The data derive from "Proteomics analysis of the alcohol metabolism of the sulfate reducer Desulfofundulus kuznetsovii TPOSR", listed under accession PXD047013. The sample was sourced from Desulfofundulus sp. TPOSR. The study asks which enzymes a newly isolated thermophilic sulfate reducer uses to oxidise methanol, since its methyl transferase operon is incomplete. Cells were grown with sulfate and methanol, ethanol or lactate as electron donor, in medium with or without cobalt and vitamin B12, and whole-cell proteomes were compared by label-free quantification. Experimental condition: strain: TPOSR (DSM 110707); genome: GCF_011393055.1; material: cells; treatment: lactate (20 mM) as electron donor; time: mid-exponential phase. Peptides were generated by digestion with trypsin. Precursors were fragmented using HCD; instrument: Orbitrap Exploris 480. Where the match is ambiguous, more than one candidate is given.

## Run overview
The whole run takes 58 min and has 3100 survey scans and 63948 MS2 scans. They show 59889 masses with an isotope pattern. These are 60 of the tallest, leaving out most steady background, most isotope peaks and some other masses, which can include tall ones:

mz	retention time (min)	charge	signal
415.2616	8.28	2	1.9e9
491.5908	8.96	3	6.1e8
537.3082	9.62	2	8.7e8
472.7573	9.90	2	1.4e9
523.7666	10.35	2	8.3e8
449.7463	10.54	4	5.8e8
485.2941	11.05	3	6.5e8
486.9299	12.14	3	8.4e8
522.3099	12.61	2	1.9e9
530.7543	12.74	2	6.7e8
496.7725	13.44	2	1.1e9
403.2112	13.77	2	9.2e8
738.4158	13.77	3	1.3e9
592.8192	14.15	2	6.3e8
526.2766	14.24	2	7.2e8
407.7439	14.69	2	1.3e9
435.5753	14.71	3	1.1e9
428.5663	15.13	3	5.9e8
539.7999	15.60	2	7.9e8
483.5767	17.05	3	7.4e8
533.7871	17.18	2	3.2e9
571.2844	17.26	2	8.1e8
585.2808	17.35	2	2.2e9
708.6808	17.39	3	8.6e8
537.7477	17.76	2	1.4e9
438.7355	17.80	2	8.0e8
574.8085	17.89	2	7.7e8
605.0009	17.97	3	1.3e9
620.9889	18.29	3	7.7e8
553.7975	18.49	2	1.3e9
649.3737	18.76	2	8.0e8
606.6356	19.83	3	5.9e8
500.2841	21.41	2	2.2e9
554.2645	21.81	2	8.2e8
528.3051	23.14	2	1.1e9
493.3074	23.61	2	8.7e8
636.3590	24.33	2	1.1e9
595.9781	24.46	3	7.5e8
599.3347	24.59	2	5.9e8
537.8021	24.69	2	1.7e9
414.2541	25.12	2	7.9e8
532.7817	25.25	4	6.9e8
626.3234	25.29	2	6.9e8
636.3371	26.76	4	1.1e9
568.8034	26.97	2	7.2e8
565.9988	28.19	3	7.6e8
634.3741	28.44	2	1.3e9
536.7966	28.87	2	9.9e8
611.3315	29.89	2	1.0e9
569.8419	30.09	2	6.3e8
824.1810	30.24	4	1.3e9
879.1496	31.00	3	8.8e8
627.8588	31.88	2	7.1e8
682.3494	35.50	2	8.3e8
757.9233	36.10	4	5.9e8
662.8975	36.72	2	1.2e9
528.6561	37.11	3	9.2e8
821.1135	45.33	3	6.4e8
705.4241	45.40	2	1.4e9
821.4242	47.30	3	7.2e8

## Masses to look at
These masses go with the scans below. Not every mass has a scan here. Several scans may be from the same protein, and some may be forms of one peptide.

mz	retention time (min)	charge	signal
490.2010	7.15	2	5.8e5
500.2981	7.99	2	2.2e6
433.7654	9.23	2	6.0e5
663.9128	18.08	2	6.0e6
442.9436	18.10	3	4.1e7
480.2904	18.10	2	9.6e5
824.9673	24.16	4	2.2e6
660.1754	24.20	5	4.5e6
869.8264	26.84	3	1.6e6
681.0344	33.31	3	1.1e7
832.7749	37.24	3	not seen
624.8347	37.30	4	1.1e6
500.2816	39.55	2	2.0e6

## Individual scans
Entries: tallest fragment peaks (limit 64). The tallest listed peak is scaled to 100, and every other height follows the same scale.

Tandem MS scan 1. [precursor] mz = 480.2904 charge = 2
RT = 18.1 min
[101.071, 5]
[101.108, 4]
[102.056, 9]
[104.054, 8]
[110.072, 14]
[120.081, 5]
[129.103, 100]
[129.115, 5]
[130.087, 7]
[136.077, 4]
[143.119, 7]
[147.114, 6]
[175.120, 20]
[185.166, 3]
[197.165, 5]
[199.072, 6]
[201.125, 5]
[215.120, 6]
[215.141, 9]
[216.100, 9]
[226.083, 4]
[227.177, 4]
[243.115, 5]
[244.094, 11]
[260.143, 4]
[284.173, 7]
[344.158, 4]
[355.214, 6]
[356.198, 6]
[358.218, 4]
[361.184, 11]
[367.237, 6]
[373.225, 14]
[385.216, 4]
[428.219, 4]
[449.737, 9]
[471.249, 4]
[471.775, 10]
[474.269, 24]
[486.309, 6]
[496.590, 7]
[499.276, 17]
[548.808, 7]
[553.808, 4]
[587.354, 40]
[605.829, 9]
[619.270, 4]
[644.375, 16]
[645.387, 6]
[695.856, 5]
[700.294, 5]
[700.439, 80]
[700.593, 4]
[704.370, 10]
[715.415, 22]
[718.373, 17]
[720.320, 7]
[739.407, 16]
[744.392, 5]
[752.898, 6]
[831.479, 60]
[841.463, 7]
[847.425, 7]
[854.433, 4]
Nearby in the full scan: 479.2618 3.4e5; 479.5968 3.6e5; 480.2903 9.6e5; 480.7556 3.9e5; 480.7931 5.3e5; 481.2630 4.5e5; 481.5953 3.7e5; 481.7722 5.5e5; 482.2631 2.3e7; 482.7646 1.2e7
Interpreted peaks: [(175.120, "y1 +R"), (486.309, "y4 +LTP"), (700.439, "y6 +IT"), (260.143, "b2 +MK"), (373.225, "b3 +I"), (474.269, "b4 +T"), (587.354, "b5 +L"), (243.115, "b2-17"), (355.214, "b3-18"), (356.198, "b3-17"), (471.775, "parent-17^2+"), (101.108, "imm(K)"), (104.054, "imm(M)"), (129.115, "imm(R)")]
Candidate: MKITLTPR
Chance of being right: 70%
Also possible: KMITLTPR - 25%
Two adjacent residues could be the other way round.
Source protein: a variant or close relative of LexA repressor (lexA, A0A1M6BKH9, Desulfofundulus thermosubterraneus), if the peptide is right

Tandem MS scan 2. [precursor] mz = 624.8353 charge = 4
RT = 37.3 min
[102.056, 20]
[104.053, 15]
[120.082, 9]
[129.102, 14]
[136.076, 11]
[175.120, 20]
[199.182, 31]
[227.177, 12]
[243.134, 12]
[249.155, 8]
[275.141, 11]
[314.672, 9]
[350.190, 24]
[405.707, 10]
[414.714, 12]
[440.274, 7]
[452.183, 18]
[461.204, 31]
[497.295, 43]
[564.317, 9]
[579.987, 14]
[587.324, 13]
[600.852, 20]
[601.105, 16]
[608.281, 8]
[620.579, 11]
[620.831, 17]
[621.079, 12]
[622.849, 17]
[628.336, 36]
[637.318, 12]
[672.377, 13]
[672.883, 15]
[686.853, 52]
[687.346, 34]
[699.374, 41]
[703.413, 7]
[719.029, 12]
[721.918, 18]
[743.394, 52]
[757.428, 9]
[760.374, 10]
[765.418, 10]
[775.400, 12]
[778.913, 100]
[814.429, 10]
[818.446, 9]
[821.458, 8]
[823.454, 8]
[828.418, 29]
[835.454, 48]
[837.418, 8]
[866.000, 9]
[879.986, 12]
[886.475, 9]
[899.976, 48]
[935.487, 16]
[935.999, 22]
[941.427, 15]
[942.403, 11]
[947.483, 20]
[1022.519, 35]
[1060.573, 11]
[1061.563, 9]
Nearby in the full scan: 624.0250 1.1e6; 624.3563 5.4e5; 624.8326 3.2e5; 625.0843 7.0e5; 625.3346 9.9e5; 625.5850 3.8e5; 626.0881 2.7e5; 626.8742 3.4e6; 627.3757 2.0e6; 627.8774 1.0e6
Interpreted peaks: [(175.120, "y1 +R"), (703.413, "y6"), (818.446, "y7 +D"), (947.483, "y8 +E"), (1060.573, "y9 +L"), (622.849, "y11^2+ +AL"), (672.377, "y12^2+ +V"), (721.918, "y13^2+ +V"), (620.579, "parent-17^4+"), (102.056, "imm(E)"), (620.831, "parent-17^4+ isotope"), (621.079, "parent-17^4+ 2nd isotope"), (672.883, "y12^2+ isotope")]
Candidate: RQPSADNGDIVVALLEDEATVKR
Chance of being right: 90%
Also possible: none close
Source protein: LexA repressor (lexA, A0A1M6BKH9, Desulfofundulus thermosubterraneus)

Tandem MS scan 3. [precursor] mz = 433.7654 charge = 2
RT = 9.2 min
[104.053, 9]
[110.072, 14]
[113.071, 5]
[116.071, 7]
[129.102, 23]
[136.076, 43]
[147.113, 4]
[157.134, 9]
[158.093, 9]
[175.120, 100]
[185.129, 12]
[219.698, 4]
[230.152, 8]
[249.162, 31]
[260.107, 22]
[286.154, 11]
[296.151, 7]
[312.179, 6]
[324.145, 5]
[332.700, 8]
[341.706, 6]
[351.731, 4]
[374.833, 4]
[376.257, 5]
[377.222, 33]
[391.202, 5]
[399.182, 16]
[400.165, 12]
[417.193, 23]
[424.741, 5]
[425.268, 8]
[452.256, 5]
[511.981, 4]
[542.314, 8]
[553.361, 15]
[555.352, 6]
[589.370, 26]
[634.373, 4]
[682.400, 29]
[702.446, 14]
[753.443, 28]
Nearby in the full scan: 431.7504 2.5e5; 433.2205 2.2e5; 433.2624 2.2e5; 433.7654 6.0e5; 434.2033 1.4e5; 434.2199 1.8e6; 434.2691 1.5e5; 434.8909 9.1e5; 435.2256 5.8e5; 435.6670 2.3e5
Interpreted peaks: [(175.120, "y1 +R"), (312.179, "y2 +H"), (425.268, "y3 +L"), (553.361, "y4 +K"), (682.400, "y5 +E"), (341.706, "y5^2+"), (753.443, "y6 +A"), (377.222, "y6^2+"), (185.129, "b2 +IA"), (555.352, "b5 +EKL"), (158.093, "y1-17"), (332.700, "y5-18^2+"), (157.134, "a2"), (110.072, "imm(H)")]
Candidate: IAEKLHR
Chance of being right: 99%
Also possible: none close
Source protein: CBS domain-containing protein (SAMN02745219_00019, A0A1M6A5Q1, Desulfofundulus thermosubterraneus)

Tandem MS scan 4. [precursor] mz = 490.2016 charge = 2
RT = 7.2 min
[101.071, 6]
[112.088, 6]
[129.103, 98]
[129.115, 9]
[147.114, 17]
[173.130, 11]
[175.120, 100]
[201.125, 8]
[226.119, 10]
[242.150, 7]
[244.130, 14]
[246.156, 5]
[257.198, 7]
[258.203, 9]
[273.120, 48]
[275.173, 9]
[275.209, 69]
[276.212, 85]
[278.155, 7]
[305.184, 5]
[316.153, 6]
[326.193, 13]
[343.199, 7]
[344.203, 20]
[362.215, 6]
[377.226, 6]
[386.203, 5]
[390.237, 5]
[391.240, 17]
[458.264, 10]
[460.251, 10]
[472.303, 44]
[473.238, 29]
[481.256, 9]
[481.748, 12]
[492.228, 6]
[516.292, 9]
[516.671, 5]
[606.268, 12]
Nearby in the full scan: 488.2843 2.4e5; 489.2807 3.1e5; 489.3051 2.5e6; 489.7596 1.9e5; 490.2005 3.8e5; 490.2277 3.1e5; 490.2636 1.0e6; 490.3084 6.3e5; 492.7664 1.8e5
Interpreted peaks: none made
Candidate: none found

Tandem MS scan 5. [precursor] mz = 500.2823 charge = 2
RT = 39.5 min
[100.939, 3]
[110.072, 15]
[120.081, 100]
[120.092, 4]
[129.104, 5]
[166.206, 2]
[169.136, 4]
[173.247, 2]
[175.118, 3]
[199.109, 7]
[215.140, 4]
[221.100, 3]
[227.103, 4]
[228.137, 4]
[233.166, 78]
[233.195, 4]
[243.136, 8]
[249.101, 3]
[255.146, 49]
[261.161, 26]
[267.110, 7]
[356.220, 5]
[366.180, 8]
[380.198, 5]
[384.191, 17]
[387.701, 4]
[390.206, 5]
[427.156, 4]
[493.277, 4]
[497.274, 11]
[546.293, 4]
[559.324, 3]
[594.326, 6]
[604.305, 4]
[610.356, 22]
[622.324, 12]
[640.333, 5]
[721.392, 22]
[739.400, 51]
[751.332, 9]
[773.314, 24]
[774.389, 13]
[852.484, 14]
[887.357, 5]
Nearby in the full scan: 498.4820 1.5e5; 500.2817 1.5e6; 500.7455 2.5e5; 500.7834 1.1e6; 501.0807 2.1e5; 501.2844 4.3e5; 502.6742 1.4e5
Interpreted peaks: [(255.146, "y2 +HV"), (384.191, "y3 +E"), (497.274, "y4 +L"), (610.356, "y5 +L"), (739.400, "y6 +E"), (852.484, "y7 +L"), (261.161, "b2 +FL"), (390.206, "b3 +E"), (366.180, "y3-18"), (721.392, "y6-18"), (233.166, "a2"), (215.140, "internal LE-28"), (243.136, "internal LE"), (249.101, "internal EH-18"), (267.110, "internal EH"), (356.220, "internal LEL"), (493.277, "internal LLEH"), (110.072, "imm(H)"), (120.081, "imm(F)")]
Candidate: FLELLEHV
Chance of being right: 99%
Also possible: none close
Source protein: DNA repair protein RecO (recO, A0A1M6A645, Desulfofundulus thermosubterraneus)

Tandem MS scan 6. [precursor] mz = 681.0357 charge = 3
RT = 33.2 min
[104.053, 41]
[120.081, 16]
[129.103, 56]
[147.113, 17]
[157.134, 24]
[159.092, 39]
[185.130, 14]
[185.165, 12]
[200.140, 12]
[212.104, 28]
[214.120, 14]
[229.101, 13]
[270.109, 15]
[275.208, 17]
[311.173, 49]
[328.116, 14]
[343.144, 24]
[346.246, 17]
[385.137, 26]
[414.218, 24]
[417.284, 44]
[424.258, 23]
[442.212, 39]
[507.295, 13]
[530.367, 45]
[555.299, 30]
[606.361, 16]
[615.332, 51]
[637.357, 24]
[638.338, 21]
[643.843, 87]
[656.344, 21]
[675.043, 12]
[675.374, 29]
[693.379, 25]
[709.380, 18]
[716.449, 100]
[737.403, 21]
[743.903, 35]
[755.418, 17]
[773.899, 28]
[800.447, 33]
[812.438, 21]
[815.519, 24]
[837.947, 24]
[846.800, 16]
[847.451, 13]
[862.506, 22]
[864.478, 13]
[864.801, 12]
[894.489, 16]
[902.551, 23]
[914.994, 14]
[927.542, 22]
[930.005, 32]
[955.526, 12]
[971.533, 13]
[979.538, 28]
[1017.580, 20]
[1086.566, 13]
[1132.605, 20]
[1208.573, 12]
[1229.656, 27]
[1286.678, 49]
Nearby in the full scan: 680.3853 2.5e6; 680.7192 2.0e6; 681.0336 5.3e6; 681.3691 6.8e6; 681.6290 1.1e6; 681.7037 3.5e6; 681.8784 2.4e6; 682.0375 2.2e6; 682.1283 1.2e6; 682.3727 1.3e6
Interpreted peaks: [(147.113, "y1 +K"), (275.208, "y2 +K"), (346.246, "y3 +A"), (417.284, "y4 +A"), (530.367, "y5 +L"), (716.449, "y6 +W"), (815.519, "y7 +V"), (902.551, "y8 +S"), (1017.580, "y9 +D"), (1132.605, "y10 +D"), (1229.656, "y11 +P"), (615.332, "y11^2+"), (1286.678, "y12 +G"), (643.843, "y12^2+"), (693.379, "y13^2+ +V"), (743.903, "y14^2+ +T"), (800.447, "y15^2+ +I"), (955.526, "y18^2+ +PNV"), (637.357, "y18^3+"), (229.101, "b2 +MP"), (343.144, "b3 +N"), (442.212, "b4 +V"), (555.299, "b5 +I"), (656.344, "b6 +T"), (755.418, "b7 +V"), (812.438, "b8 +G"), (129.103, "y1-18"), (638.338, "b6-18"), (737.403, "b7-18"), (1208.573, "b12-18"), (414.218, "a4"), (157.134, "internal LA-28"), (185.130, "internal LA"), (200.140, "internal AK"), (212.104, "internal PN"), (214.120, "internal NV"), (270.109, "internal GPD"), (311.173, "internal PNV"), (328.116, "internal PDD"), (385.137, "internal GPDD"), (424.258, "internal PNVI"), (104.053, "imm(M)"), (159.092, "imm(W)")]
Candidate: MPNVITVGPDDSVWLAAKK
Chance of being right: 99%
Also possible: none close
Source protein: CBS domain-containing protein (SAMN02745219_00019, A0A1M6A5Q1, Desulfofundulus thermosubterraneus)

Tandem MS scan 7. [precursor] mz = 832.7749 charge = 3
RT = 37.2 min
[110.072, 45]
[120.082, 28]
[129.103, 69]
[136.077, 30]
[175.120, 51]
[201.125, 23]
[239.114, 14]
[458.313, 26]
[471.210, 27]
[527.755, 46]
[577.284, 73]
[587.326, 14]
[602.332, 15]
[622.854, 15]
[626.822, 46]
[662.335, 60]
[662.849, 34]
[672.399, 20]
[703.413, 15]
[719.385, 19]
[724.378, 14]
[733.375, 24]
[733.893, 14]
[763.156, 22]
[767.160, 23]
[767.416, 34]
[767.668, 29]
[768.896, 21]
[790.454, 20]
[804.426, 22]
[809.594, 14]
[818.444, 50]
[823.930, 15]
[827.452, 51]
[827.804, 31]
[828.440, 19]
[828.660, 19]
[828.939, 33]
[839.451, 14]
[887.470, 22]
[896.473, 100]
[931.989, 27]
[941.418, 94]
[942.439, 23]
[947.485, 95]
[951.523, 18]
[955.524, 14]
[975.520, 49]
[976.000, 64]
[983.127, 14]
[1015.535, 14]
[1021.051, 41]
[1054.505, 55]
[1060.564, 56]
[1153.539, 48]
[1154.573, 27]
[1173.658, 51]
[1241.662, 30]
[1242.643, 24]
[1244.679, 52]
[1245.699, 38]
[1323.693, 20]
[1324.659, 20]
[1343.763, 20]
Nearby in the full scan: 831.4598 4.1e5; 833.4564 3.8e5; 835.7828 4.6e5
Same neutral mass as scan 2, at another charge and at about the same time. Recurring here: scan 2's y1, y6, y7, y8, y9 and y11^2+.
Interpreted peaks: [(175.120, "y1 +R"), (703.413, "y6"), (818.444, "y7 +D"), (947.485, "y8 +E"), (1060.564, "y9 +L"), (1173.658, "y10 +L"), (587.326, "y10^2+"), (1244.679, "y11 +A"), (622.854, "y11^2+"), (1343.763, "y12 +V"), (941.418, "b9"), (471.210, "b9^2+"), (1054.505, "b10 +I"), (527.755, "b10^2+"), (1153.539, "b11 +V"), (577.284, "b11^2+"), (626.822, "b12^2+ +V"), (1323.693, "b13 +A"), (662.335, "b13^2+"), (827.452, "y15-17^2+"), (201.125, "internal TV")]
Candidate: RQPSADNGDIVVALLEDEATVKR
Chance of being right: 90%
Also possible: none close
Source protein: LexA repressor (lexA, A0A1M6BKH9, Desulfofundulus thermosubterraneus)

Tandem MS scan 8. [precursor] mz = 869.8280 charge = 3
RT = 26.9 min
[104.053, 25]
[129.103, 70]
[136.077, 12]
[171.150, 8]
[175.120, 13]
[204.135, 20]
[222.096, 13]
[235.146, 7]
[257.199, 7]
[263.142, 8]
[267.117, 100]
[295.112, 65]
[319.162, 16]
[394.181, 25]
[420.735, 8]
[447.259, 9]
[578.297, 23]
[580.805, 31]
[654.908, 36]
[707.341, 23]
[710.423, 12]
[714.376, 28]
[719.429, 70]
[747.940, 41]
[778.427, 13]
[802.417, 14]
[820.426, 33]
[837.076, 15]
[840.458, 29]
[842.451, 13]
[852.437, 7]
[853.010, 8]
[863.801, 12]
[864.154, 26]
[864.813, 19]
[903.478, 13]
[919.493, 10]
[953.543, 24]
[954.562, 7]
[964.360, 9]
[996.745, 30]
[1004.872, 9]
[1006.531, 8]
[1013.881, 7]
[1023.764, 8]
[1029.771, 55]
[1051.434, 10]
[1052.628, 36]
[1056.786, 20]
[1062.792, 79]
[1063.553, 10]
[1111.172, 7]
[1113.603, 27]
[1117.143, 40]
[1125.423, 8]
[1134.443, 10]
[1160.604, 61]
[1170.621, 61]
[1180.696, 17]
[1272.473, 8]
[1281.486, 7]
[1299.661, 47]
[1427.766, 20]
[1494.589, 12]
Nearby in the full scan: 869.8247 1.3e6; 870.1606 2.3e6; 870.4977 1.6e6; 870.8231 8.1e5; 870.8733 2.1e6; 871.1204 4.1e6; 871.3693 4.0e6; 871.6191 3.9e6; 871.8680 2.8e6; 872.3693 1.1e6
Interpreted peaks: [(175.120, "y1 +R"), (802.417, "y7"), (1113.603, "y10 +PIT"), (1170.621, "y11 +G"), (1299.661, "y12 +E"), (1427.766, "y13 +K"), (714.376, "y13^2+"), (778.427, "y14^2+ +K"), (840.458, "b7"), (420.735, "b7^2+"), (953.543, "b8 +I"), (1052.628, "b9 +V"), (1180.696, "b10 +K"), (654.908, "b11^2+ +K"), (719.429, "b12^2+ +E"), (747.940, "b13^2+ +G"), (853.010, "b15^2+ +PI"), (1117.143, "b20^2+"), (710.423, "b12-18^2+"), (863.801, "parent-18^3+"), (864.154, "parent-17^3+")]
Candidate: RQEAILEIVKKEGPITGEQIAER
Chance of being right: 99%
Also possible: none close
Source protein: CBS domain-containing protein (SAMN02745219_00019, A0A1M6A5Q1, Desulfofundulus thermosubterraneus)

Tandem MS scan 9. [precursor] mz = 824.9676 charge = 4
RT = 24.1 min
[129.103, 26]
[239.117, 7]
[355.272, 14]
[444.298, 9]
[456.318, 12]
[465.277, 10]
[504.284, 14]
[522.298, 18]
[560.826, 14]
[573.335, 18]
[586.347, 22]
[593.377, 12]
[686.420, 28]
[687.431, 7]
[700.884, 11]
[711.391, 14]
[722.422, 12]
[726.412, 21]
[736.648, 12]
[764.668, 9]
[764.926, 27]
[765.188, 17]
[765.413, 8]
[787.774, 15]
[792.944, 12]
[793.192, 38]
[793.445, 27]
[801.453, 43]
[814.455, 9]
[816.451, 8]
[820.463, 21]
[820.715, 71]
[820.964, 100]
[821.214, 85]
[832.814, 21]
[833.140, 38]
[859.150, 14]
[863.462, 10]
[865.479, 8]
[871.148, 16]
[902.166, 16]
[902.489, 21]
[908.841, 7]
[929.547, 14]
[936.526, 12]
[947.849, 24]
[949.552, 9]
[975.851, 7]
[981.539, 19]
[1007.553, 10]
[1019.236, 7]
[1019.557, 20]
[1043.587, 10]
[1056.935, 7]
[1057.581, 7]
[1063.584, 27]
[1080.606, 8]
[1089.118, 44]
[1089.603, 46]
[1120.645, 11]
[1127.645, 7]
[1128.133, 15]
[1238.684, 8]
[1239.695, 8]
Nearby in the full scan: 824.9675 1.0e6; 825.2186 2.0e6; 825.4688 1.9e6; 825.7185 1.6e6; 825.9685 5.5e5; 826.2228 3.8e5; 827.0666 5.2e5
Interpreted peaks: [(444.298, "y4"), (573.335, "y5 +E"), (686.420, "y6 +L"), (801.453, "y7 +D"), (929.547, "y8 +K"), (465.277, "y8^2+"), (1043.587, "y9 +N"), (522.298, "y9^2+"), (586.347, "y10^2+ +K"), (700.884, "y13^2+ +GGD"), (765.413, "y14^2+ +E"), (863.462, "y16^2+ +PV"), (1089.118, "y20^2+"), (726.412, "y20^3+"), (787.774, "y22^3+ +AL"), (1238.684, "y23^2+ +D"), (859.150, "y24^3+ +V"), (902.166, "y25^3+ +E"), (947.849, "y26^3+ +H"), (981.539, "y27^3+ +T"), (1019.236, "y28^3+ +I"), (764.668, "y28^4+"), (1056.935, "y29^3+ +L"), (792.944, "y29^4+"), (355.272, "b3 +KLI"), (456.318, "b4 +T"), (593.377, "b5 +H"), (722.422, "b6 +E"), (936.526, "b8 +VD"), (1007.553, "b9 +A"), (504.284, "b9^2+"), (1120.645, "b10 +L"), (560.826, "b10^2+"), (1063.584, "b20^2+"), (1127.645, "b21^2+ +K"), (832.814, "b23^3+ +NK"), (871.148, "b24^3+ +D"), (908.841, "b25^3+ +L"), (1080.606, "y20-17^2+"), (1239.695, "b23-18^2+"), (820.463, "parent-18^4+"), (820.715, "parent-17^4+"), (239.117, "internal TH"), (793.192, "y29^4+ isotope"), (793.445, "y29^4+ 2nd isotope"), (820.964, "parent-17^4+ isotope"), (821.214, "parent-17^4+ 2nd isotope")]
Candidate: KLITHEVDALPVVRPVEGGDKNKDLEVIGR
Chance of being right: 99%
Also possible: none close
Source protein: CBS domain-containing protein (SAMN02745219_00019, A0A1M6A5Q1, Desulfofundulus thermosubterraneus)

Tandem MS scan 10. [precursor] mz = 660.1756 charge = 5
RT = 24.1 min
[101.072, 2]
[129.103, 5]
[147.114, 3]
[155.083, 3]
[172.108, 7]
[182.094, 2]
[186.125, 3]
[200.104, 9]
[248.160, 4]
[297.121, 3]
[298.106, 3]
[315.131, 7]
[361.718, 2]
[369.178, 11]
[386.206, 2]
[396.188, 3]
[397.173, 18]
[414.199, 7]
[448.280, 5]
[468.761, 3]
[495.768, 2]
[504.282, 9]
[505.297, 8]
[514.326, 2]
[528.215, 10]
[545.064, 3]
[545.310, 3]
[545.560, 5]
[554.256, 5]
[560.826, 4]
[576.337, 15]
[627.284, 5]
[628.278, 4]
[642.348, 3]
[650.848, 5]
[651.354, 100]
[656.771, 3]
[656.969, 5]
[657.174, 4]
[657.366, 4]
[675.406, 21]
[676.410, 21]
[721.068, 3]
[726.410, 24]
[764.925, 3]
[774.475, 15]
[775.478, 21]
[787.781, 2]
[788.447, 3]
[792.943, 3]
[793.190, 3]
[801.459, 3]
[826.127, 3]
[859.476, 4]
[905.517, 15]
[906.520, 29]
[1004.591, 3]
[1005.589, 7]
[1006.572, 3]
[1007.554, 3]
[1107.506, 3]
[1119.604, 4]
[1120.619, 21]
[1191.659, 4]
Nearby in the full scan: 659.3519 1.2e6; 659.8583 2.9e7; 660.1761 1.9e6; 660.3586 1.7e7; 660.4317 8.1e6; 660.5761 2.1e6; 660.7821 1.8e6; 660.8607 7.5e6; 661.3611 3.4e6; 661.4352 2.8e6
The same neutral mass as scan 9, at another charge and at about the same time. Shared peaks include scan 9's b9, b9^2+, b10^2+, y7, y20^3+ and y22^3+.
Interpreted peaks: [(801.459, "y7"), (726.410, "y20^3+"), (787.781, "y22^3+ +AL"), (826.127, "y23^3+ +D"), (361.718, "b6^2+"), (468.761, "b8^2+ +VD"), (1007.554, "b9 +A"), (504.282, "b9^2+"), (560.826, "b10^2+ +L"), (495.768, "b9-17^2+"), (656.771, "parent-17^5+"), (656.969, "parent-17^5+ isotope"), (657.174, "parent-17^5+ 2nd isotope")]
Candidate: KLITHEVDALPVVRPVEGGDKNKDLEVIGR
Chance of being right: 60%
Also possible: none close
Source protein: CBS domain-containing protein (SAMN02745219_00019, A0A1M6A5Q1, Desulfofundulus thermosubterraneus), if the peptide is right
Likely interfering peptide: QADVMVVAGTVTK, 2+, precursor 659.86. Ions: y1 147.114, b2 200.104, y2 248.160, b3 315.131, b4 414.199, y4 448.280, y5 505.297, y6 576.337, y7 675.406, y8 774.475, y9 905.517, y10 1004.591

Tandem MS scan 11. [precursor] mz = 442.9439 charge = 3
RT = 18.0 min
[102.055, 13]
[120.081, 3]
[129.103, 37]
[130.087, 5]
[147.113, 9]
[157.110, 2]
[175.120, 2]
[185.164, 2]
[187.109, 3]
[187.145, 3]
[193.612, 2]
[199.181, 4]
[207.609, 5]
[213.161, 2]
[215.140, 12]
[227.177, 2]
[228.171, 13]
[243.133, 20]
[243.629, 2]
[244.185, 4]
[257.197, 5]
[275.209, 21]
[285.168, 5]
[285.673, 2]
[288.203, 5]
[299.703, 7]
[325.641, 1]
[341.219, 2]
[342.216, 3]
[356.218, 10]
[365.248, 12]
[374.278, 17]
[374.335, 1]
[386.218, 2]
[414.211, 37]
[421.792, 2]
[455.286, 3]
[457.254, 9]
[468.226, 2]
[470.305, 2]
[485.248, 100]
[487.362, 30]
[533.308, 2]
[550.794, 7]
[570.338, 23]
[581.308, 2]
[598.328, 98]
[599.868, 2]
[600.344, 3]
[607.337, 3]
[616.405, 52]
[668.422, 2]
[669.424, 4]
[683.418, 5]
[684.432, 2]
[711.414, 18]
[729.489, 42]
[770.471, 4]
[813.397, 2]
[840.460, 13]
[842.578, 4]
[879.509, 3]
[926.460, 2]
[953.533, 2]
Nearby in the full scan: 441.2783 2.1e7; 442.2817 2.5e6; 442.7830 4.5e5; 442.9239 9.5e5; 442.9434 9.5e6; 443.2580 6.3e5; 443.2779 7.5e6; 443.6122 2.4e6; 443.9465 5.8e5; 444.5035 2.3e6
Interpreted peaks: [(147.113, "y1 +K"), (275.209, "y2 +K"), (374.278, "y3 +V"), (487.362, "y4 +I"), (244.185, "y4^2+"), (616.405, "y5 +E"), (729.489, "y6 +L"), (365.248, "y6^2+"), (842.578, "y7 +I"), (421.792, "y7^2+"), (285.168, "b2 +RQ"), (414.211, "b3 +E"), (207.609, "b3^2+"), (485.248, "b4 +A"), (598.328, "b5 +I"), (711.414, "b6 +L"), (840.460, "b7 +E"), (129.103, "y1-18"), (130.087, "y1-17"), (257.197, "y2-18"), (299.703, "y5-18^2+"), (468.226, "b4-17"), (581.308, "b5-17"), (386.218, "a3"), (457.254, "a4"), (570.338, "a5"), (683.418, "a6"), (185.164, "internal IV-28"), (199.181, "internal IL-28"), (213.161, "internal IV"), (215.140, "internal LE-28"), (227.177, "internal IL"), (228.171, "internal VK"), (243.133, "internal LE"), (356.218, "internal ILE"), (455.286, "internal LEIV"), (102.055, "imm(E)")]
Candidate: RQEAILEIVKK
Chance of being right: 99%
Also possible: none close
Source protein: CBS domain-containing protein (SAMN02745219_00019, A0A1M6A5Q1, Desulfofundulus thermosubterraneus)

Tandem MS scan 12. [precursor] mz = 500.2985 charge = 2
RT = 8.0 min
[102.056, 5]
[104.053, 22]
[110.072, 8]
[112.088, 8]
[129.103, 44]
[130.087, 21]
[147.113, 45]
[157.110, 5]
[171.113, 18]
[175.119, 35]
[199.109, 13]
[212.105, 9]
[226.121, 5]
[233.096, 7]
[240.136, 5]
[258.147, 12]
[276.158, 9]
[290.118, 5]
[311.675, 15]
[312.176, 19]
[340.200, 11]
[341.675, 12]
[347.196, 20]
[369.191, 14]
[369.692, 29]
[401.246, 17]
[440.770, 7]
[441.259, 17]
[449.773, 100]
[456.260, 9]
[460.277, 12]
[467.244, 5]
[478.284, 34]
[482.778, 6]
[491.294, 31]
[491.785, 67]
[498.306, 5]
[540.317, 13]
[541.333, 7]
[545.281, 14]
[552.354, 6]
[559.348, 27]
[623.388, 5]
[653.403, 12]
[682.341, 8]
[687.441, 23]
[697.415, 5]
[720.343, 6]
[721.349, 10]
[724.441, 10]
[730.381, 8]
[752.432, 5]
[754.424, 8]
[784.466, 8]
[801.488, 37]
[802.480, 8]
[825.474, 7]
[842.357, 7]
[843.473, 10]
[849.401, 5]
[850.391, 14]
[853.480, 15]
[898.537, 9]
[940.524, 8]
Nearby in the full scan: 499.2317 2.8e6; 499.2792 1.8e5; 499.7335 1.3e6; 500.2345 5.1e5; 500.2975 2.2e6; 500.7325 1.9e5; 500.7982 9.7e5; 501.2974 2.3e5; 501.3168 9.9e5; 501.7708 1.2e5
Interpreted peaks: [(147.113, "y1 +K"), (276.158, "y2 +E"), (347.196, "y3 +A"), (460.277, "y4 +I"), (559.348, "y5 +V"), (687.441, "y6 +K"), (801.488, "y7 +N"), (401.246, "y7^2+"), (898.537, "y8 +P"), (449.773, "y8^2+"), (199.109, "b2 +TP"), (540.317, "b5 +NKV"), (653.403, "b6 +I"), (724.441, "b7 +A"), (853.480, "b8 +E"), (129.103, "y1-18"), (130.087, "y1-17"), (258.147, "y2-18"), (541.333, "y5-18"), (784.466, "y7-17"), (440.770, "y8-18^2+"), (441.259, "y8-17^2+"), (171.113, "a2"), (491.294, "parent-18^2+"), (491.785, "parent-17^2+"), (212.105, "internal PN"), (340.200, "internal PNK"), (552.354, "internal PNKVI"), (623.388, "internal PNKVIA"), (102.056, "imm(E)")]
Candidate: TPNKVIAEK
Chance of being right: 99%
Also possible: none close
Source protein: CBS domain-containing protein (SAMN02745219_00019, A0A1M6A5Q1, Desulfofundulus thermosubterraneus)

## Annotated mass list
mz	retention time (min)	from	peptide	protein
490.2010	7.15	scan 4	unknown	-
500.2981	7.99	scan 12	TPNKVIAEK	CBS domain-containing protein (A0A1M6A5Q1)
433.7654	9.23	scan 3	IAEKLHR	CBS domain-containing protein (A0A1M6A5Q1)
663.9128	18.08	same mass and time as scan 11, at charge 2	RQEAILEIVKK	CBS domain-containing protein (A0A1M6A5Q1)
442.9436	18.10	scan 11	RQEAILEIVKK	CBS domain-containing protein (A0A1M6A5Q1)
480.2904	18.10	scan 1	MKITLTPR (uncertain)	a variant or close relative of lexA, if the peptide is right
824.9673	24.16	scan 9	KLITHEVDALPVVRPVEGGDKNKDLEVIGR	CBS domain-containing protein (A0A1M6A5Q1)
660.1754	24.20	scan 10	KLITHEVDALPVVRPVEGGDKNKDLEVIGR (uncertain)	CBS domain-containing protein (A0A1M6A5Q1), if the peptide is right
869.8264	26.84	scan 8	RQEAILEIVKKEGPITGEQIAER	CBS domain-containing protein (A0A1M6A5Q1)
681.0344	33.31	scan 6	MPNVITVGPDDSVWLAAKK	CBS domain-containing protein (A0A1M6A5Q1)
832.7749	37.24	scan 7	RQPSADNGDIVVALLEDEATVKR	lexA
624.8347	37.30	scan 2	RQPSADNGDIVVALLEDEATVKR	lexA
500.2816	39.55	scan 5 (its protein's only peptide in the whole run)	FLELLEHV	recO (rests on one peptide)

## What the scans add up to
- Scans 3, 6, 8, 9, 11 and 12: 6 peptides of CBS domain-containing protein (SAMN02745219_00019, A0A1M6A5Q1, Desulfofundulus thermosubterraneus). These scans cover residues 6-28, 63-74 and 148-195 of its 212 residues. Scan 10 may belong here too.